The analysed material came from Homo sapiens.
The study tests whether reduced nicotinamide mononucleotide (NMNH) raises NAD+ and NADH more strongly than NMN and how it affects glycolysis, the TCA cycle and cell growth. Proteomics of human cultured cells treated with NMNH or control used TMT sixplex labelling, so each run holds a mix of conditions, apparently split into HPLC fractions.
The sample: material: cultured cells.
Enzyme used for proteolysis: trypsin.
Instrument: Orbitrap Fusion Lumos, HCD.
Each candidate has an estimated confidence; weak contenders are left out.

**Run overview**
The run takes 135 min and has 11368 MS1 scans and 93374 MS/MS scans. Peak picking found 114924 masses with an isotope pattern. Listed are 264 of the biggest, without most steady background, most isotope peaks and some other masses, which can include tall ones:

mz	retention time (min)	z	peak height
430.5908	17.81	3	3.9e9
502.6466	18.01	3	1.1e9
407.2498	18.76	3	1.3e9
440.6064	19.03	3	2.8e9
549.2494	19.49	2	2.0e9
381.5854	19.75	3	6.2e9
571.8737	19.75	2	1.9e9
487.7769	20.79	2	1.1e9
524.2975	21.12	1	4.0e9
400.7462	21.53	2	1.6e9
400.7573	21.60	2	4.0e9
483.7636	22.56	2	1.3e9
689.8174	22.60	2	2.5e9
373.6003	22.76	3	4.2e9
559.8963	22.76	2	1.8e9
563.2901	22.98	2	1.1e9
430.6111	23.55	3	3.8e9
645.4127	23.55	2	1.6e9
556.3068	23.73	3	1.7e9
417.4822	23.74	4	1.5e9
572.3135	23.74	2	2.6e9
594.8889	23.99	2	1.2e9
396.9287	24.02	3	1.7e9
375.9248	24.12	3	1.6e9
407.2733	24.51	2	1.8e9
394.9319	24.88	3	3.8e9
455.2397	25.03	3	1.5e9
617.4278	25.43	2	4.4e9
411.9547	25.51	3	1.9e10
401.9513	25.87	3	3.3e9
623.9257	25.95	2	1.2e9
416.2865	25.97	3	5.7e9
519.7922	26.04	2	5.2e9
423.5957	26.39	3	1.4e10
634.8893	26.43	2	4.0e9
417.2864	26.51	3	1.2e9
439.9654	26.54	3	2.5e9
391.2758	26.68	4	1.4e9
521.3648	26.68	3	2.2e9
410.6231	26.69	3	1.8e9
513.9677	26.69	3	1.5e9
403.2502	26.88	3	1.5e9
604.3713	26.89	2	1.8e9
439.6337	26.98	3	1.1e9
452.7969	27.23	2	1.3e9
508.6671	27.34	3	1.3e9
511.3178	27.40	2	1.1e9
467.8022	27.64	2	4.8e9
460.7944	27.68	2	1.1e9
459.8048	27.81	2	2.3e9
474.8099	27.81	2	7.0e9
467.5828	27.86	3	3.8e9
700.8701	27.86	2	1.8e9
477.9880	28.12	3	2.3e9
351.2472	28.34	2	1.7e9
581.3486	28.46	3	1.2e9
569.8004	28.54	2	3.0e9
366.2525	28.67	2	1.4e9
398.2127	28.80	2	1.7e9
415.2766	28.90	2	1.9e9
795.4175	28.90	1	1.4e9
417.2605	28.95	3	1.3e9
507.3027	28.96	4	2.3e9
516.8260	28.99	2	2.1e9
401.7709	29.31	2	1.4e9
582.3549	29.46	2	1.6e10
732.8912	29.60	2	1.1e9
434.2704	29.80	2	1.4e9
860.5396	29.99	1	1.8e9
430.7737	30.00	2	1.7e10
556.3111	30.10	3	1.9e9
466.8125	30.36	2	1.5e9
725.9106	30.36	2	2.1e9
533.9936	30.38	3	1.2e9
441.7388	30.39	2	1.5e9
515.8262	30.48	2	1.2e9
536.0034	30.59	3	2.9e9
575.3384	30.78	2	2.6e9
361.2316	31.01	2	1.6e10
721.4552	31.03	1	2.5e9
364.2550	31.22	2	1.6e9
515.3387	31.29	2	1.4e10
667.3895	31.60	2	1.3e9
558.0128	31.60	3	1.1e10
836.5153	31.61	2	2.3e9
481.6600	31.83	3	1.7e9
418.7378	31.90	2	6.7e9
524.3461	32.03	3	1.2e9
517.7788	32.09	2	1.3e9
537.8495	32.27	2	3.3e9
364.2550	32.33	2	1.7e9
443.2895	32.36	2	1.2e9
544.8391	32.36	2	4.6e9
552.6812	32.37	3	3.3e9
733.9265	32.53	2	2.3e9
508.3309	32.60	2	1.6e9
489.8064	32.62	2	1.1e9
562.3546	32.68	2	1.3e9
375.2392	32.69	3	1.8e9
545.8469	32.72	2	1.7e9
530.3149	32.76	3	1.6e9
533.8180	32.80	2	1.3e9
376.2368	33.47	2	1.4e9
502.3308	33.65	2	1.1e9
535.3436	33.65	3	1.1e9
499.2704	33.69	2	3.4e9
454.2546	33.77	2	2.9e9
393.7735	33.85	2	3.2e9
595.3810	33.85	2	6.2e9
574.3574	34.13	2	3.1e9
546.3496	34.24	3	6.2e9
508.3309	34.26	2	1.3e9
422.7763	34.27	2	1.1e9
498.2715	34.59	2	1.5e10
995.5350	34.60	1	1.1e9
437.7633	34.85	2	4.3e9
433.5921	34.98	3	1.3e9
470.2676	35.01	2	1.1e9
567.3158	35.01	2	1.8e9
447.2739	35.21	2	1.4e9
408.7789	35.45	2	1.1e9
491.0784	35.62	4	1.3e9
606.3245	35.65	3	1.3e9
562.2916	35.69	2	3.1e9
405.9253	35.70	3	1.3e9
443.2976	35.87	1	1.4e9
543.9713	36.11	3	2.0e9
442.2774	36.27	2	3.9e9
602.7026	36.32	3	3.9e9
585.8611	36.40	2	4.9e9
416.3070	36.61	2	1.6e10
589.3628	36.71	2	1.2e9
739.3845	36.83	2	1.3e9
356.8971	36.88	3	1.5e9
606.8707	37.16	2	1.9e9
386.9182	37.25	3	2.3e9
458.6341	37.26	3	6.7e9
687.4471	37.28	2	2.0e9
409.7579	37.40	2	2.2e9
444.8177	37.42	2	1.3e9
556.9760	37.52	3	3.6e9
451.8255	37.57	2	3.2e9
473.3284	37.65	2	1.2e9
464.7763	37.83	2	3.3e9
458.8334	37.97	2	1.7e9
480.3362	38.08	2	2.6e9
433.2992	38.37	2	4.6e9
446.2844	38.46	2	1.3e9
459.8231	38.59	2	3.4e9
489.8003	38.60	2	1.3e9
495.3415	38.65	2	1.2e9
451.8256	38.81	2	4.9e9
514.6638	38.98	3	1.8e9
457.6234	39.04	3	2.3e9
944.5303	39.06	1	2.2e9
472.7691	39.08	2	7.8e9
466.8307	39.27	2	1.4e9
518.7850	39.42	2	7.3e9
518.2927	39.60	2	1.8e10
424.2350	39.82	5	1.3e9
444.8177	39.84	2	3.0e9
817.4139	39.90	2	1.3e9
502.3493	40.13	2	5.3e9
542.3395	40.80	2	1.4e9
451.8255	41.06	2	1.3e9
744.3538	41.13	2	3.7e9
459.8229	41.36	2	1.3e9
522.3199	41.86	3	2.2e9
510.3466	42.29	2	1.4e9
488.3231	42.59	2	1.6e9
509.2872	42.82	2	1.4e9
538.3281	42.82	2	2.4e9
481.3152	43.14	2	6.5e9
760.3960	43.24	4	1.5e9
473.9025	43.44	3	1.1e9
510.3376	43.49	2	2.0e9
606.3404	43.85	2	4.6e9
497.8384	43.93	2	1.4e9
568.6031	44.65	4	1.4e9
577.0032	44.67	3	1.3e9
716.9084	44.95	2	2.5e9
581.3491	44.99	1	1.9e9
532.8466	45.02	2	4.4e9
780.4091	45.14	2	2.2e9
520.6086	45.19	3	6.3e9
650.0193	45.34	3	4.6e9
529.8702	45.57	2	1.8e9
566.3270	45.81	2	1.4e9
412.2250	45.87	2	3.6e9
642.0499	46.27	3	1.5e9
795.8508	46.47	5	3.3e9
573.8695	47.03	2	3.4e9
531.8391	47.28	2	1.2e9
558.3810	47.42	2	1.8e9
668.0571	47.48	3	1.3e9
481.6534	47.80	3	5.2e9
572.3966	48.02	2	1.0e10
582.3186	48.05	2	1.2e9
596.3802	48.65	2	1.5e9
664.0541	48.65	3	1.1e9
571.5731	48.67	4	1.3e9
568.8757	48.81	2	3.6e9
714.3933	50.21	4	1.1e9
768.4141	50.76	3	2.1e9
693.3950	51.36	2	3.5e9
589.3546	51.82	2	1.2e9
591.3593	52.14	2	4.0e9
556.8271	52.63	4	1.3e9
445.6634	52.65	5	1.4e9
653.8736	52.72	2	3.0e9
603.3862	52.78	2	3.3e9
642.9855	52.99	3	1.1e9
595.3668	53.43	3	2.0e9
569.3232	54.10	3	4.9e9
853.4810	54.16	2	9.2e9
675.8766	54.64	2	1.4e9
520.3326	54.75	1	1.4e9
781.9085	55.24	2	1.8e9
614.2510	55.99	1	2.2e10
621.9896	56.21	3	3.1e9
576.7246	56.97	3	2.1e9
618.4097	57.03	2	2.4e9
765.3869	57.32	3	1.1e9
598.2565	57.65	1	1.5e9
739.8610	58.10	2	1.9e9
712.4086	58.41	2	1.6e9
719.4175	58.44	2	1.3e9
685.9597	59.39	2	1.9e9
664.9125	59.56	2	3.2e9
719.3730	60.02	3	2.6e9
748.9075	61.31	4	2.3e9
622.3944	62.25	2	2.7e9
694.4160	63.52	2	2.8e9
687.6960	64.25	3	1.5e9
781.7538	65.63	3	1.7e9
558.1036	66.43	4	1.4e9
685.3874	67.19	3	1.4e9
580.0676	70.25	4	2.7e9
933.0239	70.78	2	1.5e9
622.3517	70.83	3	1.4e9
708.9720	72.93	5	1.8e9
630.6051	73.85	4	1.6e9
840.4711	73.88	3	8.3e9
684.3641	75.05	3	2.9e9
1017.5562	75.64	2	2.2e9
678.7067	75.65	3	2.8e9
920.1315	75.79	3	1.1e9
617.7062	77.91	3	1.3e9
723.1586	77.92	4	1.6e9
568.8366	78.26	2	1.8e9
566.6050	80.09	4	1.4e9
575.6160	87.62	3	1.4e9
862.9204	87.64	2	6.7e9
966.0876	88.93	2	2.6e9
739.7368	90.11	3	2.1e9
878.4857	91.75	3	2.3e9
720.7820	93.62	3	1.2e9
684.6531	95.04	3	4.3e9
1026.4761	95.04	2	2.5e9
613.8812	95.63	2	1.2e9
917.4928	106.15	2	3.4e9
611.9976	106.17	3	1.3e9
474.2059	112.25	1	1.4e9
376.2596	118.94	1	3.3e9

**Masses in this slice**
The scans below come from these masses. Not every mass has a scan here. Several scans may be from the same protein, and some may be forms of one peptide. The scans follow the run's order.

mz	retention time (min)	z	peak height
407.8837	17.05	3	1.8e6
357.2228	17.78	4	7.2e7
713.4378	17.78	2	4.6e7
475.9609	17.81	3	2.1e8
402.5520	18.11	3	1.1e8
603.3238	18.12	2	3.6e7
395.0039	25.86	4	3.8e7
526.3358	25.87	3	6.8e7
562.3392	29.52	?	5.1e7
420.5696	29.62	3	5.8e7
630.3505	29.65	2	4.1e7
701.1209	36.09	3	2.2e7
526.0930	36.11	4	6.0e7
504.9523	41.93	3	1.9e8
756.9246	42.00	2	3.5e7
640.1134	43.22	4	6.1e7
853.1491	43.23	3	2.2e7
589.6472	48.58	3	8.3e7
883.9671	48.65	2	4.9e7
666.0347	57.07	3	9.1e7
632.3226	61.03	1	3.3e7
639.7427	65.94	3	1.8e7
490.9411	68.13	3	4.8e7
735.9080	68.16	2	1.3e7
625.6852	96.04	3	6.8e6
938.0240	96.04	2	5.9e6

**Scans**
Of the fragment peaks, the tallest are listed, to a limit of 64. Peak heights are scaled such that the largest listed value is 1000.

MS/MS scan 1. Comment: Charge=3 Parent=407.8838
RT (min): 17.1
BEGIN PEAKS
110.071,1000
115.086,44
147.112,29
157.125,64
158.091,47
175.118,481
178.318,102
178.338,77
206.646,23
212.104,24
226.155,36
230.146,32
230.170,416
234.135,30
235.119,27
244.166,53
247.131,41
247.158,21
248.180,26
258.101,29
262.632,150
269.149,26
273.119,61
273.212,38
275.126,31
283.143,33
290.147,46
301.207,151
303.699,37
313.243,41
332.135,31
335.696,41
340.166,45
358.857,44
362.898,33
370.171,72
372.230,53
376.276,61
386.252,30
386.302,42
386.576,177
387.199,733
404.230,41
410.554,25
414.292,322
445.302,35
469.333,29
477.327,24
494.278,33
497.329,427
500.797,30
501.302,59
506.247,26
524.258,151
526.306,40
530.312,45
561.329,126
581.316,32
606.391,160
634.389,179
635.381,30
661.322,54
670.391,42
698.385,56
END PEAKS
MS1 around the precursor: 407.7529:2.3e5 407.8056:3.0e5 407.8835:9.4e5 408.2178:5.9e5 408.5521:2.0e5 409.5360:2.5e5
Marked peaks:
| m/z | ion |
|---|---|
| 175.12 | y1 +R |
| 290.15 | y2 +D |
| 387.20 | y3 +P |
| 524.26 | y4 +H |
| 262.63 | y4²⁺ |
| 661.32 | y5 +H |
| 301.21 | b1 +(tmt)-A |
| 414.29 | b2 +L |
| 561.33 | b3 +M(ox) |
| 698.39 | b4 +H |
| 158.09 | y1-NH3 |
| 273.12 | y2-NH3 |
| 370.17 | y3-NH3 |
| 506.25 | y4-H2O |
| 497.33 | b3-CH4SO |
| 634.39 | b4-CH4SO |
| 273.21 | a1 |
| 386.30 | a2 |
| 670.39 | a4 |
| 235.12 | HP internal |
| 247.13 | HH-CO internal |
| 275.13 | HH internal |
| 110.07 | imm. H |
| 230.17 | cleaved tag |
Best match: (tmt)-ALM(ox)HHPDR
P(correct): 0.99
Protein: DnaJ homolog subfamily C member 7 (DNAJC7, Q99615)

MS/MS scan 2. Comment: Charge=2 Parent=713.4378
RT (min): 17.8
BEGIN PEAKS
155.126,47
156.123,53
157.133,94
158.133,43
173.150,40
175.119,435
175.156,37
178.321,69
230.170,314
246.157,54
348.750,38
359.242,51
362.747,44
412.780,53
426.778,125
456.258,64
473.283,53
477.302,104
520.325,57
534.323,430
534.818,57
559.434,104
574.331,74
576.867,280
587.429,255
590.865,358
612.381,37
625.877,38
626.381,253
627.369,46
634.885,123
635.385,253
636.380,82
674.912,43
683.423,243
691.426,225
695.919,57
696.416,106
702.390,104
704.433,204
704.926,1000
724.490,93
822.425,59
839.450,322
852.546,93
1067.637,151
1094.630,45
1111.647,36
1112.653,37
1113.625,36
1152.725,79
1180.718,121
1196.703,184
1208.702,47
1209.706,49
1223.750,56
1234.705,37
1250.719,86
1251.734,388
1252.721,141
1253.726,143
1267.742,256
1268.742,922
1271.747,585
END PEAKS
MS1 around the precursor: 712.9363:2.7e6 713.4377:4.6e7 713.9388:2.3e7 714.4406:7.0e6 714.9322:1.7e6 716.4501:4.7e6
Marked peaks:
| m/z | ion |
|---|---|
| 175.12 | y1 +R |
| 246.16 | y2 +A |
| 359.24 | y3 +L |
| 473.28 | y4 +N |
| 574.33 | y5 +T |
| 702.39 | y6 +Q |
| 839.45 | y7 +H |
| 587.43 | b1 +(tmt)-K(tmt) |
| 724.49 | b2 +H |
| 852.55 | b3 +Q |
| 477.30 | b4²⁺ +T |
| 1067.64 | b5 +N |
| 534.32 | b5²⁺ |
| 1180.72 | b6 +L |
| 590.87 | b6²⁺ |
| 626.38 | b7²⁺ +A |
| 456.26 | y4-NH3 |
| 822.43 | y7-NH3 |
| 559.43 | a1 |
| 1152.73 | a6 |
| 704.43 | precursor-H2O²⁺ |
| 704.93 | precursor-NH3²⁺ |
| 230.17 | cleaved tag |
Best match: (tmt)-K(tmt)HQTNLAR
P(correct): 0.99
Protein: Splicing factor 3A subunit 2 (SF3A2, Q15428)

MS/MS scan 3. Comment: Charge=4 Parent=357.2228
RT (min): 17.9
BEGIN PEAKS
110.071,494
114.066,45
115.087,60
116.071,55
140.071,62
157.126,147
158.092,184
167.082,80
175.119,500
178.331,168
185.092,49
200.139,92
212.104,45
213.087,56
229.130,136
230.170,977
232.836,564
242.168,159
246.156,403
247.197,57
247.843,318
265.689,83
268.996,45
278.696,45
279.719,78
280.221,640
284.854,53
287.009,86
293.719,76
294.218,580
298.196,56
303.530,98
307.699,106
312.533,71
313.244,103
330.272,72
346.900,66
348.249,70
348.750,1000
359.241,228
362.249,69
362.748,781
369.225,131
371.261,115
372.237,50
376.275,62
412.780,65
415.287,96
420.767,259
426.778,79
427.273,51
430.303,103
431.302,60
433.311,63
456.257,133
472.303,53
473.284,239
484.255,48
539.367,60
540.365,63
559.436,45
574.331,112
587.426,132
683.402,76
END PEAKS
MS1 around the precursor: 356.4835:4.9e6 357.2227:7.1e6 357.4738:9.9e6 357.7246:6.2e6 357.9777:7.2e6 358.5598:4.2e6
Same neutral mass as scan 2, in a different charge state and at about the same time. Shared peaks include scan 2's b1, y1, y2, y3, y4 and y5.
Marked peaks:
| m/z | ion |
|---|---|
| 175.12 | y1 +R |
| 246.16 | y2 +A |
| 359.24 | y3 +L |
| 473.28 | y4 +N |
| 574.33 | y5 +T |
| 587.43 | b1 +(tmt)-K(tmt) |
| 294.22 | b1²⁺ |
| 362.75 | b2²⁺ +H |
| 242.17 | b2³⁺ |
| 426.78 | b3²⁺ +Q |
| 284.85 | b3³⁺ |
| 158.09 | y1-NH3 |
| 229.13 | y2-NH3 |
| 456.26 | y4-NH3 |
| 559.44 | a1 |
| 110.07 | imm. H |
| 230.17 | cleaved tag |
Best match: (tmt)-K(tmt)HQTNLAR
P(correct): 0.99
Protein: Splicing factor 3A subunit 2 (SF3A2, Q15428)

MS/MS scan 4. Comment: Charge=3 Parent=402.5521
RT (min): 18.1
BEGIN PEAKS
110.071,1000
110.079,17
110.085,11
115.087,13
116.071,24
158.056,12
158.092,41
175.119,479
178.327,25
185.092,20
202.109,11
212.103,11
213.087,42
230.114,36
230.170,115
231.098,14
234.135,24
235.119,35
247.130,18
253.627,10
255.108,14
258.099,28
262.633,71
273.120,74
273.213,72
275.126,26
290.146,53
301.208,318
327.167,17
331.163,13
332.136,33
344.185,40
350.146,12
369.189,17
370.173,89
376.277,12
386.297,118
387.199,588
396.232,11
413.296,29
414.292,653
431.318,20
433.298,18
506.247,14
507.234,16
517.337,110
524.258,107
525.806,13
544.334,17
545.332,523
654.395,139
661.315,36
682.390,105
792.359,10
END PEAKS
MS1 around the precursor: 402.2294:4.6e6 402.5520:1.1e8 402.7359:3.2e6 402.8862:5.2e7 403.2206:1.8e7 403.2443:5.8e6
Relative to scan 1, the neutral mass is about 16.00 Da lighter. The peaks in common include that scan's b1, b2, y1, y2, y3, y4, y4²⁺ and y5. Moved by the same mass: that scan's b3 to 545.33, b4 to 682.39.
Marked peaks:
| m/z | ion |
|---|---|
| 175.12 | y1 +R |
| 290.15 | y2 +D |
| 387.20 | y3 +P |
| 524.26 | y4 +H |
| 262.63 | y4²⁺ |
| 661.32 | y5 +H |
| 331.16 | y5²⁺ |
| 792.36 | y6 +M |
| 301.21 | b1 +(tmt)-A |
| 414.29 | b2 +L |
| 545.33 | b3 +M |
| 682.39 | b4 +H |
| 158.09 | y1-NH3 |
| 273.12 | y2-NH3 |
| 369.19 | y3-H2O |
| 370.17 | y3-NH3 |
| 506.25 | y4-H2O |
| 507.23 | y4-NH3 |
| 253.63 | y4-H2O²⁺ |
| 273.21 | a1 |
| 386.30 | a2 |
| 517.34 | a3 |
| 654.40 | a4 |
| 185.09 | PD-CO internal |
| 213.09 | PD internal |
| 235.12 | HP internal |
| 247.13 | HH-CO internal |
| 275.13 | HH internal |
| 350.15 | HPD internal |
| 110.07 | imm. H |
| 230.17 | cleaved tag |
Best match: (tmt)-ALMHHPDR
P(correct): 0.99
Protein: DnaJ homolog subfamily C member 7 (DNAJC7, Q99615)

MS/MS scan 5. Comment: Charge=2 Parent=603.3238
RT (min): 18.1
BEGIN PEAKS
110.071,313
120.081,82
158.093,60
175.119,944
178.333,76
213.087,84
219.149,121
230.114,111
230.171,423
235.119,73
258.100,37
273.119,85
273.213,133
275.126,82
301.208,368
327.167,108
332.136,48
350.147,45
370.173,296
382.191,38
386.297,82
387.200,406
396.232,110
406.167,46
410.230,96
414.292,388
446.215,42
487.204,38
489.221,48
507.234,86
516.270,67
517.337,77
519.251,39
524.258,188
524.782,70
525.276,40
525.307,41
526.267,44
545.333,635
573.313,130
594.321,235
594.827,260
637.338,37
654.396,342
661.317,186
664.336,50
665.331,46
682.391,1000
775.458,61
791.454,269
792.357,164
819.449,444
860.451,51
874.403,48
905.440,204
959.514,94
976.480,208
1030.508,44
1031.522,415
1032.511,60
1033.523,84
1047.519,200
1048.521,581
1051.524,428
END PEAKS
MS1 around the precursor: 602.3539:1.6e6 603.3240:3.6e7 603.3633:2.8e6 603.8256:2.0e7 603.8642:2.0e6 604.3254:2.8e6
Same neutral mass as scan 4, in a different charge state and at about the same time. Shared peaks include scan 4's b2, b3, b4, y1, y3, y4, y5 and y6.
Marked peaks:
| m/z | ion |
|---|---|
| 175.12 | y1 +R |
| 387.20 | y3 +PD |
| 524.26 | y4 +H |
| 661.32 | y5 +H |
| 792.36 | y6 +M |
| 905.44 | y7 +L |
| 301.21 | b1 +(tmt)-A |
| 414.29 | b2 +L |
| 545.33 | b3 +M |
| 682.39 | b4 +H |
| 819.45 | b5 +H |
| 410.23 | b5²⁺ |
| 1031.52 | b7 +PD |
| 516.27 | b7²⁺ |
| 158.09 | y1-NH3 |
| 273.12 | y2-NH3 |
| 370.17 | y3-NH3 |
| 507.23 | y4-NH3 |
| 273.21 | a1 |
| 386.30 | a2 |
| 517.34 | a3 |
| 654.40 | a4 |
| 791.45 | a5 |
| 594.32 | precursor-H2O²⁺ |
| 213.09 | PD internal |
| 235.12 | HP internal |
| 275.13 | HH internal |
| 350.15 | HPD internal |
| 382.19 | LMH internal |
| 406.17 | MHH internal |
| 487.20 | HHPD internal |
| 519.25 | LMHH internal |
| 110.07 | imm. H |
| 230.17 | cleaved tag |
| 594.83 | precursor-H2O²⁺ iso1 |
Best match: (tmt)-ALMHHPDR
P(correct): 0.99
Protein: DnaJ homolog subfamily C member 7 (DNAJC7, Q99615)

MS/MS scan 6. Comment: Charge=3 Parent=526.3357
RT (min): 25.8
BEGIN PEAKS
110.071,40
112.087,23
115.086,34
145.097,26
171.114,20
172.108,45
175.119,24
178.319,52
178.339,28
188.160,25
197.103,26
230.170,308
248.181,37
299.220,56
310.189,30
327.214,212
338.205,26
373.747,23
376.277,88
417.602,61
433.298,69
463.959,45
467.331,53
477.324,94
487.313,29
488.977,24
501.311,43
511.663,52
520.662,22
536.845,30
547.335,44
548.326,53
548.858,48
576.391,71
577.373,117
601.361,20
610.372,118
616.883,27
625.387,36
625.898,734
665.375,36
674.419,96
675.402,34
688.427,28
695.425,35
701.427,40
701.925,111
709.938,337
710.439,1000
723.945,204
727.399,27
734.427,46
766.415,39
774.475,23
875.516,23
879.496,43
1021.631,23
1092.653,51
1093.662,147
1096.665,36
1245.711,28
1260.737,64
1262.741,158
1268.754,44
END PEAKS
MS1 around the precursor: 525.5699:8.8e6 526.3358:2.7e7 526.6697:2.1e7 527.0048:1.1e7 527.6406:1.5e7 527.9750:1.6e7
Marked peaks:
| m/z | ion |
|---|---|
| 376.28 | y1 +K(tmt) |
| 477.32 | y2 +T |
| 576.39 | y3 +V |
| 467.33 | y4²⁺ +K(tmt) |
| 548.86 | y5²⁺ +Y |
| 577.37 | y6²⁺ +G |
| 625.90 | y7²⁺ +P |
| 417.60 | y7³⁺ |
| 171.11 | b2 +IG |
| 327.21 | b3 +R |
| 501.31 | b7²⁺ |
| 601.36 | b9²⁺ +VT |
| 616.88 | y7-H2O²⁺ |
| 695.43 | y8-NH3²⁺ |
| 723.95 | y9-NH3²⁺ |
| 310.19 | b3-NH3 |
| 299.22 | a3 |
| 520.66 | precursor-NH3³⁺ |
| 675.40 | PGYK(tmt) internal |
| 774.48 | PGYK(tmt)V internal |
| 875.52 | PGYK(tmt)VT internal |
| 112.09 | imm. R-NH3 |
| 230.17 | cleaved tag |
Best match: IGRPGYK(tmt)VTK(tmt)
P(correct): 0.99
Protein: Splicing factor 3A subunit 2 (SF3A2, Q15428)

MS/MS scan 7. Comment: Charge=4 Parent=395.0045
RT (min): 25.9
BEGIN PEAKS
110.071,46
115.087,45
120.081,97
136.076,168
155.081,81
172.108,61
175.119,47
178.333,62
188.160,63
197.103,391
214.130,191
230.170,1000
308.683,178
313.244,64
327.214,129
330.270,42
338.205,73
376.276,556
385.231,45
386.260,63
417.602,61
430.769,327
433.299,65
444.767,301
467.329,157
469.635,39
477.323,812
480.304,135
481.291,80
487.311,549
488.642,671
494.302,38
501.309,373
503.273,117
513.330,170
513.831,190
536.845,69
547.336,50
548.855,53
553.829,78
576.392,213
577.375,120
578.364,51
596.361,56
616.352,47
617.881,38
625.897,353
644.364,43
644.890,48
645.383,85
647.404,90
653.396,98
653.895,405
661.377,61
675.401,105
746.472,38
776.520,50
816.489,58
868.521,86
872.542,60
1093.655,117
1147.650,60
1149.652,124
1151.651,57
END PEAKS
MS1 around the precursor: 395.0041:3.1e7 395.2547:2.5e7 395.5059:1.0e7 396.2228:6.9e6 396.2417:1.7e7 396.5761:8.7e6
Same neutral mass as scan 6, in a different charge state and at about the same time. Shared peaks include scan 6's y1, y2, y3, y4²⁺, y5²⁺, y6²⁺, y7²⁺ and y7³⁺.
Marked peaks:
| m/z | ion |
|---|---|
| 376.28 | y1 +K(tmt) |
| 477.32 | y2 +T |
| 576.39 | y3 +V |
| 467.33 | y4²⁺ +K(tmt) |
| 548.86 | y5²⁺ +Y |
| 577.38 | y6²⁺ +G |
| 625.90 | y7²⁺ +P |
| 417.60 | y7³⁺ |
| 469.64 | y8³⁺ +R |
| 488.64 | y9³⁺ +G |
| 327.21 | b3 +IGR |
| 481.29 | b5 +PG |
| 501.31 | b7²⁺ +YK(tmt) |
| 675.40 | PGYK(tmt) internal |
| 136.08 | imm. Y |
| 230.17 | cleaved tag |
Best match: IGRPGYK(tmt)VTK(tmt)
P(correct): 0.99
Protein: Splicing factor 3A subunit 2 (SF3A2, Q15428)

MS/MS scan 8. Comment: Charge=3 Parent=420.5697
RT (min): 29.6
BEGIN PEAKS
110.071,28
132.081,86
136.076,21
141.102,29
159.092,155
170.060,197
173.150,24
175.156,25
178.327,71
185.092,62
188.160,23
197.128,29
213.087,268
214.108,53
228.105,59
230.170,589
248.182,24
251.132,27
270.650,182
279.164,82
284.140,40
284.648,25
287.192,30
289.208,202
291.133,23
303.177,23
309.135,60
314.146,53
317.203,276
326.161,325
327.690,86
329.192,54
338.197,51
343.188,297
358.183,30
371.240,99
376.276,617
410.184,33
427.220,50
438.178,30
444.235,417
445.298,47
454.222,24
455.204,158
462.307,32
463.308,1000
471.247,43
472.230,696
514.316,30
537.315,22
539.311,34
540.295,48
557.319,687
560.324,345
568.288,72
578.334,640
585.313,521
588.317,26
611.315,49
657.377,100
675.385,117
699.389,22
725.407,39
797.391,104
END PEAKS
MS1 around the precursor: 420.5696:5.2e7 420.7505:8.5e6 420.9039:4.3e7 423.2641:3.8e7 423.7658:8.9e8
Marked peaks:
| m/z | ion |
|---|---|
| 376.28 | y1 +K(tmt) |
| 463.31 | y2 +S |
| 578.33 | y3 +D |
| 675.39 | y4 +P |
| 338.20 | y4²⁺ |
| 537.32 | y7²⁺ +REL |
| 343.19 | b2 +WR |
| 472.23 | b3 +E |
| 585.31 | b4 +L |
| 797.39 | b6 +PD |
| 445.30 | y2-H2O |
| 560.32 | y3-H2O |
| 657.38 | y4-H2O |
| 329.19 | y4-H2O²⁺ |
| 326.16 | b2-NH3 |
| 454.22 | b3-H2O |
| 455.20 | b3-NH3 |
| 228.11 | b3-NH3²⁺ |
| 568.29 | b4-NH3 |
| 284.65 | b4-NH3²⁺ |
| 444.24 | a3 |
| 557.32 | a4 |
| 185.09 | PD-CO internal |
| 213.09 | PD internal |
| 159.09 | imm. W |
| 230.17 | cleaved tag |
Best match: WRELPDSK(tmt)
P(correct): 0.99
Protein: Transcription factor A, mitochondrial (TFAM, Q00059)

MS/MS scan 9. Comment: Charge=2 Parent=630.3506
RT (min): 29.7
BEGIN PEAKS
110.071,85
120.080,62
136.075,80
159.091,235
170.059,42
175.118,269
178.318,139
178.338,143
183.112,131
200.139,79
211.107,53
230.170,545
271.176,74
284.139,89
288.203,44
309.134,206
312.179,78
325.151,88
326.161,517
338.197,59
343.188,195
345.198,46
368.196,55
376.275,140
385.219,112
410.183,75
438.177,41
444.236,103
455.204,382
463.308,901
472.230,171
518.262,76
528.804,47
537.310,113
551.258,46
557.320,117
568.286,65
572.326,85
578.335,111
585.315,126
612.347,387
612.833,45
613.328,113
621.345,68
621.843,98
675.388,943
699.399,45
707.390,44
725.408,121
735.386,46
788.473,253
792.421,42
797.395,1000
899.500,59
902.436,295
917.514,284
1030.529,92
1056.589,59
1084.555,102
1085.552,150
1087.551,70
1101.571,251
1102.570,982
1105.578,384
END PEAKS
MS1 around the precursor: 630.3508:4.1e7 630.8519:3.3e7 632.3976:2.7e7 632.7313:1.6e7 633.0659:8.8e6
Same neutral mass as scan 8, at another charge and at about the same time. Shared peaks include scan 8's b4, b6, y1, y2, y3, y4, y4²⁺ and y7²⁺.
Marked peaks:
| m/z | ion |
|---|---|
| 376.28 | y1 +K(tmt) |
| 463.31 | y2 +S |
| 578.34 | y3 +D |
| 675.39 | y4 +P |
| 338.20 | y4²⁺ |
| 788.47 | y5 +L |
| 917.51 | y6 +E |
| 537.31 | y7²⁺ +R |
| 343.19 | b2 +WR |
| 472.23 | b3 +E |
| 585.32 | b4 +L |
| 797.40 | b6 +PD |
| 899.50 | y6-H2O |
| 1056.59 | y7-NH3 |
| 326.16 | b2-NH3 |
| 455.20 | b3-NH3 |
| 568.29 | b4-NH3 |
| 444.24 | a3 |
| 557.32 | a4 |
| 621.35 | precursor-H2O²⁺ |
| 621.84 | precursor-NH3²⁺ |
| 159.09 | imm. W |
| 230.17 | cleaved tag |
Best match: WRELPDSK(tmt)
P(correct): 0.99
Protein: Transcription factor A, mitochondrial (TFAM, Q00059)

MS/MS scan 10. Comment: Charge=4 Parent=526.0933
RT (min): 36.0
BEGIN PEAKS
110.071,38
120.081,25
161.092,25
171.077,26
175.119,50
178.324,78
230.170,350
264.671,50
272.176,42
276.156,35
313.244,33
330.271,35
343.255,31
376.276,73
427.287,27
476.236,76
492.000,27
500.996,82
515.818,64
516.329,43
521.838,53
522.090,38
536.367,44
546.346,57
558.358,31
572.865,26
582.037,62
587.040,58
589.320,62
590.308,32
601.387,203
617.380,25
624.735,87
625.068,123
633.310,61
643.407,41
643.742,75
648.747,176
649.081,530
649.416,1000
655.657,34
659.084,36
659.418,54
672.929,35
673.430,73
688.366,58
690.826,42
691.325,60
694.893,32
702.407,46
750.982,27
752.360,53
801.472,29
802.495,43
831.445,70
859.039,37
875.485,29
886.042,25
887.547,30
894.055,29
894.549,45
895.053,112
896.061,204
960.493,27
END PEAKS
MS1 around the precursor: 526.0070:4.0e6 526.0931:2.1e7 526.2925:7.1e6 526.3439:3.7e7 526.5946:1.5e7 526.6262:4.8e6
Marked peaks:
| m/z | ion |
|---|---|
| 376.28 | y1 +K(tmt) |
| 601.39 | y3 +PQ |
| 536.37 | y5²⁺ +LK(tmt) |
| 587.04 | y9³⁺ |
| 343.26 | b1 +(tmt)-L |
| 515.82 | b5²⁺ |
| 750.98 | b7²⁺ +LK(tmt) |
| 501.00 | b7³⁺ |
| 516.33 | a3 |
| 521.84 | precursor-NH3⁴⁺ |
| 230.17 | cleaved tag |
| 522.09 | precursor-NH3⁴⁺ iso1 |
Best match: (tmt)-LSNK(tmt)ELK(tmt)PQK(tmt)
P(correct): 0.90
Protein: DNA topoisomerase 2-alpha (TOP2A, P11388)

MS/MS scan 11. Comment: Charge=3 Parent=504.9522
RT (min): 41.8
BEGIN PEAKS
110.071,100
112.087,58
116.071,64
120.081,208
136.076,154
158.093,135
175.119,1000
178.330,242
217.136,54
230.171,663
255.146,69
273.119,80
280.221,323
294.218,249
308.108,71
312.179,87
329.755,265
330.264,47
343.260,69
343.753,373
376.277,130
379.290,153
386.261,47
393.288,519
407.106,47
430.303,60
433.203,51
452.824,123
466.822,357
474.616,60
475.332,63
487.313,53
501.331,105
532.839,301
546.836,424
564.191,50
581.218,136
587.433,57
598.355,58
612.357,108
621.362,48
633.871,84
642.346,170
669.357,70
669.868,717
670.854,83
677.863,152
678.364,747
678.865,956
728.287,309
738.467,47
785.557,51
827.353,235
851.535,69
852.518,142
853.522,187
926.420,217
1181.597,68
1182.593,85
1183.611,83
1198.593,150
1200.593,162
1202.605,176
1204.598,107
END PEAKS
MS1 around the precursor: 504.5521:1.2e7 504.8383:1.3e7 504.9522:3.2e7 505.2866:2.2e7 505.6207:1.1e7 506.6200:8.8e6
Marked peaks:
| m/z | ion |
|---|---|
| 175.12 | y1 +R |
| 581.22 | y4 +C(cam)MD |
| 728.29 | y5 +F |
| 827.35 | y6 +V |
| 926.42 | y7 +V |
| 587.43 | b1 +(tmt)-K(tmt) |
| 294.22 | b1²⁺ |
| 343.75 | b2²⁺ +V |
| 785.56 | b3 +V |
| 393.29 | b3²⁺ |
| 466.82 | b4²⁺ +F |
| 546.84 | b5²⁺ +C(cam) |
| 612.36 | b6²⁺ +M |
| 669.87 | b7²⁺ +D |
| 158.09 | y1-NH3 |
| 273.12 | y2-NH3 |
| 564.19 | y4-NH3 |
| 308.11 | FC(cam) internal |
| 407.11 | C(cam)MD internal |
| 112.09 | imm. R-NH3 |
| 120.08 | imm. F |
| 230.17 | cleaved tag |
Best match: (tmt)-K(tmt)VVFC(cam)MDR
P(correct): 0.99
Protein: DnaJ homolog subfamily C member 7 (DNAJC7, Q99615)

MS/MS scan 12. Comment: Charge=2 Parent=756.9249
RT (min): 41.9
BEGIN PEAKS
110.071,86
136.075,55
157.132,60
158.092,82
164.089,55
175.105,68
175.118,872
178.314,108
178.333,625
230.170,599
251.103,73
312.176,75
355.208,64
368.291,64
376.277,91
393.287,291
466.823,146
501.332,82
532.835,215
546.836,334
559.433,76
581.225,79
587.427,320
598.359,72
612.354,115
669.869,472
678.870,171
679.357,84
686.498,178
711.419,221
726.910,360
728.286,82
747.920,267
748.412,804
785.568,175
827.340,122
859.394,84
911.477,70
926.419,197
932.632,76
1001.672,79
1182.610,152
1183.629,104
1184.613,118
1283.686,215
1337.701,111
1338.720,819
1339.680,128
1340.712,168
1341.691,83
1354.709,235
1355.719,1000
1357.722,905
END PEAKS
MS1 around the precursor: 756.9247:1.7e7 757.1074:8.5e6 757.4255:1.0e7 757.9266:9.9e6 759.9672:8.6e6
Same neutral mass as scan 11, in a different charge state and at about the same time. Shared peaks include scan 11's b5²⁺, b6²⁺, b7²⁺, y1, y4, y5, y6 and y7.
Marked peaks:
| m/z | ion |
|---|---|
| 175.12 | y1 +R |
| 581.23 | y4 +C(cam)MD |
| 728.29 | y5 +F |
| 827.34 | y6 +V |
| 926.42 | y7 +V |
| 587.43 | b1 +(tmt)-K(tmt) |
| 686.50 | b2 +V |
| 785.57 | b3 +V |
| 932.63 | b4 +F |
| 466.82 | b4²⁺ |
| 546.84 | b5²⁺ +C(cam) |
| 612.35 | b6²⁺ +M |
| 1338.72 | b7 +D |
| 669.87 | b7²⁺ |
| 158.09 | y1-NH3 |
| 559.43 | a1 |
| 747.92 | precursor-H2O²⁺ |
| 748.41 | precursor-NH3²⁺ |
| 230.17 | cleaved tag |
Best match: (tmt)-K(tmt)VVFC(cam)MDR
P(correct): 0.99
Protein: DnaJ homolog subfamily C member 7 (DNAJC7, Q99615)

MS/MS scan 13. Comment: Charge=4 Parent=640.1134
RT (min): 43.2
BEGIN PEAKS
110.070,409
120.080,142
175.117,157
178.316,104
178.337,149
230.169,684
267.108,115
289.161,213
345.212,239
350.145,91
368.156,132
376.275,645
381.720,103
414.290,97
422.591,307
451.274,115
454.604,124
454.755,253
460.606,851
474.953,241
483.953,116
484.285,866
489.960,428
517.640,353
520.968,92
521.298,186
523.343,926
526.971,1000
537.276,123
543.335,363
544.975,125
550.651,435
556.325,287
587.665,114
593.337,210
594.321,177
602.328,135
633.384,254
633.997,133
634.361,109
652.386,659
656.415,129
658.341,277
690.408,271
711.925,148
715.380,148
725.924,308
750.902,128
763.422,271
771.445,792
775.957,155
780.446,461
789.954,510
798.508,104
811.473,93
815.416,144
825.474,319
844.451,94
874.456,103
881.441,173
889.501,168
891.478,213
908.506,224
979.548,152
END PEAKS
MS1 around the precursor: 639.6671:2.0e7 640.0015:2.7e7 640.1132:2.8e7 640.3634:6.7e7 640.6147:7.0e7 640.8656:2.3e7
Marked peaks:
| m/z | ion |
|---|---|
| 376.28 | y1 +K(tmt) |
| 523.34 | y2 +F |
| 652.39 | y3 +E |
| 780.45 | y4 +Q |
| 979.55 | y6 +AQ |
| 414.29 | b2 +(tmt)-AL |
| 543.34 | b3 +E |
| 656.42 | b4 +L |
| 771.45 | b5 +D |
| 908.51 | b6 +H |
| 454.76 | b6²⁺ |
| 633.38 | b7²⁺ +K(tmt) |
| 422.59 | b7³⁺ |
| 690.41 | b8²⁺ +N |
| 460.61 | b8³⁺ |
| 725.92 | b9²⁺ +A |
| 484.29 | b9³⁺ |
| 789.95 | b10²⁺ +Q |
| 526.97 | b10³⁺ |
| 825.47 | b11²⁺ +A |
| 550.65 | b11³⁺ |
| 889.50 | b12²⁺ +Q |
| 593.34 | b12³⁺ |
| 763.42 | y4-NH3 |
| 381.72 | y4-H2O²⁺ |
| 891.48 | y5-NH3 |
| 110.07 | imm. H |
| 120.08 | imm. F |
| 230.17 | cleaved tag |
Best match: (tmt)-ALELDHK(tmt)NAQAQQEFK(tmt)
P(correct): 0.99
Protein: DnaJ homolog subfamily C member 7 (DNAJC7, Q99615)

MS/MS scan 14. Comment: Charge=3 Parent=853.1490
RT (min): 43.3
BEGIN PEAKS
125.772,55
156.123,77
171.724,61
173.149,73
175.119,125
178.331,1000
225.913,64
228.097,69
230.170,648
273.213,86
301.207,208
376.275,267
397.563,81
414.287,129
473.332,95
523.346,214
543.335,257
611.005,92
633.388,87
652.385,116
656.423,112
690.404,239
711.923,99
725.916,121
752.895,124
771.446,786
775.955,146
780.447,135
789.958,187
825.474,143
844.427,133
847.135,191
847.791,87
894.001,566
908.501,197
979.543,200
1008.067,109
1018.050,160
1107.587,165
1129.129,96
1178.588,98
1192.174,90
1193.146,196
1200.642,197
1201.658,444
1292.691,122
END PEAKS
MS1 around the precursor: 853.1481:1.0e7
Same neutral mass as scan 13, at another charge and at about the same time. The peaks in common include scan 13's b9²⁺, b10²⁺, b11²⁺, y1, y2, y3, y4 and y6.
Marked peaks:
| m/z | ion |
|---|---|
| 376.28 | y1 +K(tmt) |
| 523.35 | y2 +F |
| 652.39 | y3 +E |
| 780.45 | y4 +Q |
| 979.54 | y6 +AQ |
| 1107.59 | y7 +Q |
| 1292.69 | y9 +NA |
| 894.00 | y11²⁺ +HK(tmt) |
| 1008.07 | y13²⁺ +LD |
| 1129.13 | y15²⁺ +LE |
| 301.21 | b1 +(tmt)-A |
| 414.29 | b2 +L |
| 543.34 | b3 +E |
| 656.42 | b4 +L |
| 771.45 | b5 +D |
| 908.50 | b6 +H |
| 633.39 | b7²⁺ +K(tmt) |
| 690.40 | b8²⁺ +N |
| 725.92 | b9²⁺ +A |
| 789.96 | b10²⁺ +Q |
| 825.47 | b11²⁺ +A |
| 1018.05 | b14²⁺ +QQE |
| 273.21 | a1 |
| 847.14 | precursor-H2O³⁺ |
| 230.17 | cleaved tag |
Best match: (tmt)-ALELDHK(tmt)NAQAQQEFK(tmt)
P(correct): 0.99
Protein: DnaJ homolog subfamily C member 7 (DNAJC7, Q99615)

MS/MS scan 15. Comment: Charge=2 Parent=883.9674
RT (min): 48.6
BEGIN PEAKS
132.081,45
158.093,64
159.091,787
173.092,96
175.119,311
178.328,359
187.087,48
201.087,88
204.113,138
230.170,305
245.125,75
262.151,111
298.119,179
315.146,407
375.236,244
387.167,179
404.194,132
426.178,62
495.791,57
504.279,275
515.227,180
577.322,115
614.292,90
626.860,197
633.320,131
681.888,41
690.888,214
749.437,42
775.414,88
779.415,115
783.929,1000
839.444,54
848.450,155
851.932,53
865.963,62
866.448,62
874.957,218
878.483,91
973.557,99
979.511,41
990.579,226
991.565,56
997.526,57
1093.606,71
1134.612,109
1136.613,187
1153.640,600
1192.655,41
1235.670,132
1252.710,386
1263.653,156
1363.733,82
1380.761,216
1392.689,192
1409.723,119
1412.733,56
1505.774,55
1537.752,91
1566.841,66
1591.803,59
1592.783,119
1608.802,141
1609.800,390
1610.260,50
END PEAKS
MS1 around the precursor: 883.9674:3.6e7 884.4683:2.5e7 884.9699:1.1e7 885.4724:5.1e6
Marked peaks:
| m/z | ion |
|---|---|
| 175.12 | y1 +R |
| 262.15 | y2 +S |
| 375.24 | y3 +I |
| 504.28 | y4 +E |
| 633.32 | y5 +E |
| 990.58 | y6 +K(tmt) |
| 495.79 | y6²⁺ |
| 1153.64 | y7 +Y |
| 577.32 | y7²⁺ |
| 1252.71 | y8 +V |
| 626.86 | y8²⁺ |
| 1380.76 | y9 +Q |
| 690.89 | y9²⁺ |
| 1566.84 | y10 +W |
| 783.93 | y10²⁺ |
| 848.45 | y11²⁺ +E |
| 201.09 | b2 +AE |
| 387.17 | b3 +W |
| 515.23 | b4 +Q |
| 614.29 | b5 +V |
| 1134.61 | b7 +YK(tmt) |
| 1263.65 | b8 +E |
| 1392.69 | b9 +E |
| 1505.77 | b10 +I |
| 158.09 | y1-NH3 |
| 245.13 | y2-NH3 |
| 973.56 | y6-NH3 |
| 1136.61 | y7-NH3 |
| 1235.67 | y8-NH3 |
| 1363.73 | y9-NH3 |
| 681.89 | y9-H2O²⁺ |
| 775.41 | y10-NH3²⁺ |
| 839.44 | y11-H2O²⁺ |
| 173.09 | a2 |
| 874.96 | precursor-H2O²⁺ |
| 315.15 | WQ internal |
| 749.44 | VYK(tmt)E internal |
| 779.42 | YK(tmt)EE internal |
| 159.09 | imm. W |
| 230.17 | cleaved tag |
Best match: AEWQVYK(tmt)EEISR
P(correct): 0.99
Protein: Transcription factor A, mitochondrial (TFAM, Q00059)

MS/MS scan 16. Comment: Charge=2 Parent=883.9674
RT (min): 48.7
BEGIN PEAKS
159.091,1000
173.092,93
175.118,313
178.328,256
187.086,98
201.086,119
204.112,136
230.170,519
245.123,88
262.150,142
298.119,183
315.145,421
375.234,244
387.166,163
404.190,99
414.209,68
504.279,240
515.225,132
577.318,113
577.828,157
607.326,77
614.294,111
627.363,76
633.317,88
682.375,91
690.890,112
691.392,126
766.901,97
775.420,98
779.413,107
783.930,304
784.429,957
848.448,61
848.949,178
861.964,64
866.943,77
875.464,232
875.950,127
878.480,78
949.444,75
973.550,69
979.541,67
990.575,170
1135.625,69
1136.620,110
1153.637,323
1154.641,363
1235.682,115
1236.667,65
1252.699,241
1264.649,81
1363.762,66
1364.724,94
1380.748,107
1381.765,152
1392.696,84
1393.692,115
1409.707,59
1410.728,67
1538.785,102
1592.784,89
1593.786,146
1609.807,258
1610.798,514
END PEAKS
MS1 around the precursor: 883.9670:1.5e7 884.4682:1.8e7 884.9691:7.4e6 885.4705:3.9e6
The same precursor as scan 15 and at about the same time. The peaks in common include that scan's y6, y7, y7²⁺, y8, y9, y9²⁺, y10²⁺ and y11²⁺.
Marked peaks:
| m/z | ion |
|---|---|
| 175.12 | y1 +R |
| 262.15 | y2 +S |
| 375.23 | y3 +I |
| 504.28 | y4 +E |
| 633.32 | y5 +E |
| 990.58 | y6 +K(tmt) |
| 1153.64 | y7 +Y |
| 577.32 | y7²⁺ |
| 1252.70 | y8 +V |
| 1380.75 | y9 +Q |
| 690.89 | y9²⁺ |
| 783.93 | y10²⁺ +W |
| 848.45 | y11²⁺ +E |
| 201.09 | b2 +AE |
| 387.17 | b3 +W |
| 515.23 | b4 +Q |
| 614.29 | b5 +V |
| 1392.70 | b9 |
| 1592.78 | b11 +IS |
| 245.12 | y2-NH3 |
| 973.55 | y6-NH3 |
| 1135.63 | y7-H2O |
| 1136.62 | y7-NH3 |
| 1235.68 | y8-NH3 |
| 1363.76 | y9-NH3 |
| 682.38 | y9-NH3²⁺ |
| 775.42 | y10-NH3²⁺ |
| 173.09 | a2 |
| 875.46 | precursor-NH3²⁺ |
| 315.15 | WQ internal |
| 414.21 | WQV internal |
| 779.41 | YK(tmt)EE internal |
| 159.09 | imm. W |
| 230.17 | cleaved tag |
| 691.39 | y9²⁺ iso1 |
| 1154.64 | y7 iso1 |
| 1393.69 | b9 iso1 |
| 1593.79 | b11 iso1 |
Best match: AEWQVYK(tmt)EEISR
P(correct): 0.99
Protein: Transcription factor A, mitochondrial (TFAM, Q00059)

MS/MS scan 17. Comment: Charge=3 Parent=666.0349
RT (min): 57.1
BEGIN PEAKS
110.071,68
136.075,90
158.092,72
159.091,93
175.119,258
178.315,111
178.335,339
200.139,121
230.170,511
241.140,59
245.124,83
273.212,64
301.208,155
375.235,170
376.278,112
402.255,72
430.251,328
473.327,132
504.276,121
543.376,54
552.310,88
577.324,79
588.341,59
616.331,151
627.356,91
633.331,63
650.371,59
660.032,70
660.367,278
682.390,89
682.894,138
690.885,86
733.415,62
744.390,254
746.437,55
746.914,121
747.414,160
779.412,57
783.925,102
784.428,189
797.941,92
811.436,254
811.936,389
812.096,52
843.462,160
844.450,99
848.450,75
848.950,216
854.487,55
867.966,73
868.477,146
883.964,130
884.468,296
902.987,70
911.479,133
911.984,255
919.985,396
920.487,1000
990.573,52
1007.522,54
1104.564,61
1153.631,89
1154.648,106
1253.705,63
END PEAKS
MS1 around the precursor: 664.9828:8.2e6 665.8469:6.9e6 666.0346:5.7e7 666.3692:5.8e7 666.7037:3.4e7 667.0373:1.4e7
Compared with scan 15, the neutral mass is about 229.16 Da heavier. Recurring here: that scan's y4, y5, y6, y7, y7²⁺, y9²⁺, y10²⁺ and y11²⁺. Shifted by that mass: that scan's b2 to 430.25, b3 to 616.33, b4 to 744.39, b5 to 843.46.
Marked peaks:
| m/z | ion |
|---|---|
| 175.12 | y1 +R |
| 375.24 | y3 +IS |
| 504.28 | y4 +E |
| 633.33 | y5 +E |
| 990.57 | y6 +K(tmt) |
| 1153.63 | y7 +Y |
| 577.32 | y7²⁺ |
| 690.89 | y9²⁺ +QV |
| 783.93 | y10²⁺ +W |
| 848.45 | y11²⁺ +E |
| 301.21 | b1 +(tmt)-A |
| 430.25 | b2 +E |
| 616.33 | b3 +W |
| 744.39 | b4 +Q |
| 843.46 | b5 +V |
| 682.39 | b7²⁺ +YK(tmt) |
| 746.91 | b8²⁺ +E |
| 811.44 | b9²⁺ +E |
| 867.97 | b10²⁺ +I |
| 911.48 | b11²⁺ +S |
| 158.09 | y1-NH3 |
| 245.12 | y2-NH3 |
| 902.99 | b11-NH3²⁺ |
| 273.21 | a1 |
| 402.26 | a2 |
| 588.34 | a3 |
| 660.03 | precursor-H2O³⁺ |
| 660.37 | precursor-NH3³⁺ |
| 650.37 | YK(tmt)E internal |
| 779.41 | YK(tmt)EE internal |
| 136.08 | imm. Y |
| 159.09 | imm. W |
| 230.17 | cleaved tag |
| 682.89 | b7²⁺ iso1 |
| 747.41 | b8²⁺ iso1 |
| 784.43 | y10²⁺ iso1 |
| 811.94 | b9²⁺ iso1 |
| 911.98 | b11²⁺ iso1 |
Best match: (tmt)-AEWQVYK(tmt)EEISR
P(correct): 0.99
Protein: Transcription factor A, mitochondrial (TFAM, Q00059)

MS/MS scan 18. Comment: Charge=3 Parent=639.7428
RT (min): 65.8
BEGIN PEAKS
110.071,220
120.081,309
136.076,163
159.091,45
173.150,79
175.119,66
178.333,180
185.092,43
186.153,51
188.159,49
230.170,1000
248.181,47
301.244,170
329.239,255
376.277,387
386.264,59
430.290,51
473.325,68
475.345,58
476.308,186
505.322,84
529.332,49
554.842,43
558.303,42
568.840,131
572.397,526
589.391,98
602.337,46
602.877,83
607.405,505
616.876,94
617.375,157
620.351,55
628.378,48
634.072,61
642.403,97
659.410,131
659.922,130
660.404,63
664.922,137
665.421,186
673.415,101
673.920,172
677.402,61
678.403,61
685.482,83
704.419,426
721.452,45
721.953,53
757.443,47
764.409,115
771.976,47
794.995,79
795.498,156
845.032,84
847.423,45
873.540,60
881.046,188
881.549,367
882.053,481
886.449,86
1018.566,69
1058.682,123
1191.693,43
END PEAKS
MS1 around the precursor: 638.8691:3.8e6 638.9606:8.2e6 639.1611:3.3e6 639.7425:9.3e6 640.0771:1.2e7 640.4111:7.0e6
Marked peaks:
| m/z | ion |
|---|---|
| 376.28 | y1 +K(tmt) |
| 475.35 | y2 +V |
| 572.40 | y3 +P |
| 685.48 | y4 +L |
| 607.41 | y7²⁺ +GNK(tmt) |
| 664.92 | y8²⁺ +N(deam) |
| 795.00 | y10²⁺ +FL |
| 329.24 | b1 +(tmt)-V |
| 476.31 | b2 +F |
| 589.39 | b3 +L |
| 704.42 | b4 +N(deam) |
| 616.88 | b7²⁺ +GNK(tmt) |
| 673.42 | b8²⁺ +L |
| 301.24 | a1 |
| 634.07 | precursor-NH3³⁺ |
| 529.33 | GNK(tmt) internal |
| 120.08 | imm. F |
| 230.17 | cleaved tag |
| 665.42 | y8²⁺ iso1 |
Best match: (tmt)-VFLN(deam)GNK(tmt)LPVK(tmt)
P(correct): 0.99
Protein: DNA topoisomerase 2-alpha (TOP2A, P11388)

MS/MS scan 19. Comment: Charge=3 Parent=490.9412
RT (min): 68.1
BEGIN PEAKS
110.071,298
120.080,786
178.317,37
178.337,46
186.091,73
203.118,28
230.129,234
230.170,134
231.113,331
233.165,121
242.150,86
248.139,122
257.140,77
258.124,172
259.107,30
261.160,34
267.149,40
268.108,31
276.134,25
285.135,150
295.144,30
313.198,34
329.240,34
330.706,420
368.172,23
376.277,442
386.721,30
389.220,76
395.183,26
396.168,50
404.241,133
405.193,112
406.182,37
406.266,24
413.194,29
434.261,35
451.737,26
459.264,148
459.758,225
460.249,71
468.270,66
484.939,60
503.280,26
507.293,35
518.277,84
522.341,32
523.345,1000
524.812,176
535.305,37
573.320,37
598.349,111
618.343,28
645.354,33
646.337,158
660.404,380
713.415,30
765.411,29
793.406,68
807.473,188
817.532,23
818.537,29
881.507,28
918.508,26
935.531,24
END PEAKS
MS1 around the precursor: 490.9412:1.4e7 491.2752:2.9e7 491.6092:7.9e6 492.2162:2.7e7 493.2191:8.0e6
Marked peaks:
| m/z | ion |
|---|---|
| 376.28 | y1 +K(tmt) |
| 523.35 | y2 +F |
| 660.40 | y3 +H |
| 330.71 | y3²⁺ |
| 807.47 | y4 +F |
| 404.24 | y4²⁺ |
| 935.53 | y5 +Q |
| 468.27 | y5²⁺ |
| 524.81 | y6²⁺ +L |
| 598.35 | y7²⁺ +F |
| 276.13 | b2 +QF |
| 918.51 | y5-NH3 |
| 459.76 | y5-NH3²⁺ |
| 258.12 | b2-H2O |
| 259.11 | b2-NH3 |
| 405.19 | b3-H2O |
| 518.28 | b4-H2O |
| 646.34 | b5-H2O |
| 793.41 | b6-H2O |
| 248.14 | a2 |
| 484.94 | precursor-H2O³⁺ |
| 233.17 | FL-CO internal |
| 242.15 | LQ internal |
| 257.14 | FH-CO internal |
| 261.16 | FL internal |
| 267.15 | FF-CO internal |
| 285.14 | FH internal |
| 295.14 | FF internal |
| 389.22 | FLQ internal |
| 413.19 | QFH internal |
| 110.07 | imm. H |
| 120.08 | imm. F |
| 230.17 | cleaved tag |
Best match: QFFLQFHFK(tmt)
P(correct): 0.99
Protein: Splicing factor 3A subunit 2 (SF3A2, Q15428)

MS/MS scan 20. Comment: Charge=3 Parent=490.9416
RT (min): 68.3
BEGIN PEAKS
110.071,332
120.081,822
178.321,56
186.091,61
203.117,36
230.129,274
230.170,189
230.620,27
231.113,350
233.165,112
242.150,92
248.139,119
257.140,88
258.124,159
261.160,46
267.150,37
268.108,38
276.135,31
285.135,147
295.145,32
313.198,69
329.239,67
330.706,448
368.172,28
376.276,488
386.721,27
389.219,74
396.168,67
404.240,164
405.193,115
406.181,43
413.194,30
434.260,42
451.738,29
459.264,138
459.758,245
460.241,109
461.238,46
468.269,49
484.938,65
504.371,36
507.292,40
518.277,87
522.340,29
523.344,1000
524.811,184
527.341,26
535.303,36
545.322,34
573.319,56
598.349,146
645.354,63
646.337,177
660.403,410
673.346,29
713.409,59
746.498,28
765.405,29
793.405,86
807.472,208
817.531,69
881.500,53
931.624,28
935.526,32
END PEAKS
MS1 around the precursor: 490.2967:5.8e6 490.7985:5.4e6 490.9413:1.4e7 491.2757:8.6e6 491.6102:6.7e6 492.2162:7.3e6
Same precursor as scan 19 and at about the same time. The peaks in common include scan 19's y3, y3²⁺, y4, y4²⁺, y5, y5²⁺, y6²⁺ and y7²⁺.
Marked peaks:
| m/z | ion |
|---|---|
| 376.28 | y1 +K(tmt) |
| 523.34 | y2 +F |
| 660.40 | y3 +H |
| 330.71 | y3²⁺ |
| 807.47 | y4 +F |
| 404.24 | y4²⁺ |
| 935.53 | y5 +Q |
| 468.27 | y5²⁺ |
| 524.81 | y6²⁺ +L |
| 598.35 | y7²⁺ +F |
| 276.14 | b2 +QF |
| 459.76 | y5-NH3²⁺ |
| 258.12 | b2-H2O |
| 405.19 | b3-H2O |
| 406.18 | b3-NH3 |
| 518.28 | b4-H2O |
| 646.34 | b5-H2O |
| 793.41 | b6-H2O |
| 248.14 | a2 |
| 484.94 | precursor-H2O³⁺ |
| 233.17 | FL-CO internal |
| 242.15 | LQ internal |
| 257.14 | FH-CO internal |
| 261.16 | FL internal |
| 267.15 | FF-CO internal |
| 285.14 | FH internal |
| 295.15 | FF internal |
| 389.22 | FLQ internal |
| 413.19 | QFH internal |
| 110.07 | imm. H |
| 120.08 | imm. F |
| 230.17 | cleaved tag |
Best match: QFFLQFHFK(tmt)
P(correct): 0.99
Protein: Splicing factor 3A subunit 2 (SF3A2, Q15428)

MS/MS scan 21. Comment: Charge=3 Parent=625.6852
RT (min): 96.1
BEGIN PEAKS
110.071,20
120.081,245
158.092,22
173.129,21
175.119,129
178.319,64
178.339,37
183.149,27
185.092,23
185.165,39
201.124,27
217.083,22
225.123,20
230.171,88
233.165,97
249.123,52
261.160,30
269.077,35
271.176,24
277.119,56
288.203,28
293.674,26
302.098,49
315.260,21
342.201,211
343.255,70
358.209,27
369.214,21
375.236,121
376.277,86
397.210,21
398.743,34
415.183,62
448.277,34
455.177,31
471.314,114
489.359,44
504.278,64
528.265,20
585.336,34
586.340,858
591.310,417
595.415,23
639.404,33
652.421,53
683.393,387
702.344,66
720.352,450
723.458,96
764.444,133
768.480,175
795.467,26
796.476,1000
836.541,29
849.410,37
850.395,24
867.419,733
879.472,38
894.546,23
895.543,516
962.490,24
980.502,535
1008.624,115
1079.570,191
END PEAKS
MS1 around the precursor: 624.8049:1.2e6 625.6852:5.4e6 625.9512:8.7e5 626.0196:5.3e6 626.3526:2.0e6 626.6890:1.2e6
Marked peaks:
| m/z | ion |
|---|---|
| 175.12 | y1 +R |
| 288.20 | y2 +L |
| 375.24 | y3 +S |
| 504.28 | y4 +E |
| 591.31 | y5 +S |
| 720.35 | y6 +E |
| 867.42 | y7 +F |
| 980.50 | y8 +L |
| 1079.57 | y9 +V |
| 343.26 | b1 +(tmt)-L |
| 471.31 | b2 +Q |
| 586.34 | b3 +D |
| 683.39 | b4 +P |
| 796.48 | b5 +L |
| 895.54 | b6 +V |
| 1008.62 | b7 +L |
| 158.09 | y1-NH3 |
| 271.18 | y2-NH3 |
| 358.21 | y3-NH3 |
| 702.34 | y6-H2O |
| 849.41 | y7-H2O |
| 850.40 | y7-NH3 |
| 962.49 | y8-H2O |
| 315.26 | a1 |
| 768.48 | a5 |
| 173.13 | SL-CO internal |
| 201.12 | SL internal |
| 217.08 | ES internal |
| 233.17 | LF-CO internal |
| 249.12 | FE-CO internal |
| 261.16 | LF internal |
| 277.12 | FE internal |
| 120.08 | imm. F |
| 230.17 | cleaved tag |
Best match: (tmt)-LQDPLVLFESESLR
P(correct): 0.99
Protein: BLOC-2 complex member HPS5 (HPS5, Q9UPZ3)

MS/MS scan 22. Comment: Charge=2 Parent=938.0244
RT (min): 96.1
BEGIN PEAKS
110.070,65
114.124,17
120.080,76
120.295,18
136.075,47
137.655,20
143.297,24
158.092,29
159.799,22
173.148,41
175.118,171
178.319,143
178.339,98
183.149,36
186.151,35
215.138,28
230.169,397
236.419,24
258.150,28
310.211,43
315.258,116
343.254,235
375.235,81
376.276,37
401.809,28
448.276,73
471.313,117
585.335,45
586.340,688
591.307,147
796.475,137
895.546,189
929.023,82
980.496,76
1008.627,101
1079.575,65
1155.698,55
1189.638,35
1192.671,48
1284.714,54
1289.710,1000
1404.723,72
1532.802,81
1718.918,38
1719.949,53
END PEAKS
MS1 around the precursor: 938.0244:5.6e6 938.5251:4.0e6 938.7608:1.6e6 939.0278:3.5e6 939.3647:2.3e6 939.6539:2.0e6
The same neutral mass as scan 21, at another charge and at about the same time. Shared peaks include scan 21's b5, b6, b7, y1, y3, y5, y8 and y9.
Marked peaks:
| m/z | ion |
|---|---|
| 175.12 | y1 +R |
| 375.24 | y3 +SL |
| 591.31 | y5 +SE |
| 980.50 | y8 +LFE |
| 1079.58 | y9 +V |
| 1192.67 | y10 +L |
| 1289.71 | y11 +P |
| 1404.72 | y12 +D |
| 1532.80 | y13 +Q |
| 343.25 | b1 +(tmt)-L |
| 471.31 | b2 +Q |
| 586.34 | b3 +D |
| 796.48 | b5 +PL |
| 895.55 | b6 +V |
| 1008.63 | b7 +L |
| 1155.70 | b8 +F |
| 158.09 | y1-NH3 |
| 315.26 | a1 |
| 929.02 | precursor-H2O²⁺ |
| 310.21 | PLV internal |
| 120.08 | imm. F |
| 230.17 | cleaved tag |
Best match: (tmt)-LQDPLVLFESESLR
P(correct): 0.99
Protein: BLOC-2 complex member HPS5 (HPS5, Q9UPZ3)

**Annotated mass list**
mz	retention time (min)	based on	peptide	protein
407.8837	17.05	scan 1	(tmt)-ALM(ox)HHPDR	DNAJC7
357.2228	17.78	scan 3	(tmt)-K(tmt)HQTNLAR	SF3A2
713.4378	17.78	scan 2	(tmt)-K(tmt)HQTNLAR	SF3A2
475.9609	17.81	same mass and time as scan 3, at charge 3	(tmt)-K(tmt)HQTNLAR	SF3A2
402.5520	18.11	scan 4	(tmt)-ALMHHPDR	DNAJC7
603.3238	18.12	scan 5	(tmt)-ALMHHPDR	DNAJC7
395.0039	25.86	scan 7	IGRPGYK(tmt)VTK(tmt)	SF3A2
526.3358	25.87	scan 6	IGRPGYK(tmt)VTK(tmt)	SF3A2
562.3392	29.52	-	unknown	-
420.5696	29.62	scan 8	WRELPDSK(tmt)	TFAM
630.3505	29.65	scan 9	WRELPDSK(tmt)	TFAM
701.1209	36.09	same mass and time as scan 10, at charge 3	(tmt)-LSNK(tmt)ELK(tmt)PQK(tmt)	TOP2A
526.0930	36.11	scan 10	(tmt)-LSNK(tmt)ELK(tmt)PQK(tmt)	TOP2A
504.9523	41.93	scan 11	(tmt)-K(tmt)VVFC(cam)MDR	DNAJC7
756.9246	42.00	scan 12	(tmt)-K(tmt)VVFC(cam)MDR	DNAJC7
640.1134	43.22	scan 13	(tmt)-ALELDHK(tmt)NAQAQQEFK(tmt)	DNAJC7
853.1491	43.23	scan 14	(tmt)-ALELDHK(tmt)NAQAQQEFK(tmt)	DNAJC7
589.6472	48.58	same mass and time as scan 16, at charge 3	AEWQVYK(tmt)EEISR	TFAM
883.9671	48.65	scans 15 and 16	AEWQVYK(tmt)EEISR	TFAM
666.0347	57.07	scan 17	(tmt)-AEWQVYK(tmt)EEISR	TFAM
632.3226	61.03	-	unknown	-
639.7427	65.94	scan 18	(tmt)-VFLN(deam)GNK(tmt)LPVK(tmt)	TOP2A
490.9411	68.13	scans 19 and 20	QFFLQFHFK(tmt)	SF3A2
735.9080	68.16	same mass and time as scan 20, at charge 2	QFFLQFHFK(tmt)	SF3A2
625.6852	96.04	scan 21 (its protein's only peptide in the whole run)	(tmt)-LQDPLVLFESESLR	HPS5 (rests on one peptide)
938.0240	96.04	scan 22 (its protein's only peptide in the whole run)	(tmt)-LQDPLVLFESESLR	HPS5 (rests on one peptide)

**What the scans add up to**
- Scans 1, 4, 5, 11, 12, 13 and 14: 3 peptides of DnaJ homolog subfamily C member 7 (DNAJC7, Q99615). These scans cover residues 122-137, 160-167 and 405-412 of its 494 residues.
- Scans 2, 3, 6, 7, 19 and 20: 3 peptides of Splicing factor 3A subunit 2 (SF3A2, Q15428). These scans cover residues 77-84, 112-121 and 205-213 of its 464 residues.
- Scans 8, 9, 15, 16 and 17: 2 peptides of Transcription factor A, mitochondrial (TFAM, Q00059). These scans cover residues 88-95 and 105-116 of its 246 residues.
- Scans 10 and 18: 2 peptides of DNA topoisomerase 2-alpha (TOP2A, P11388). These scans cover residues 255-265 and 1364-1373 of its 1531 residues.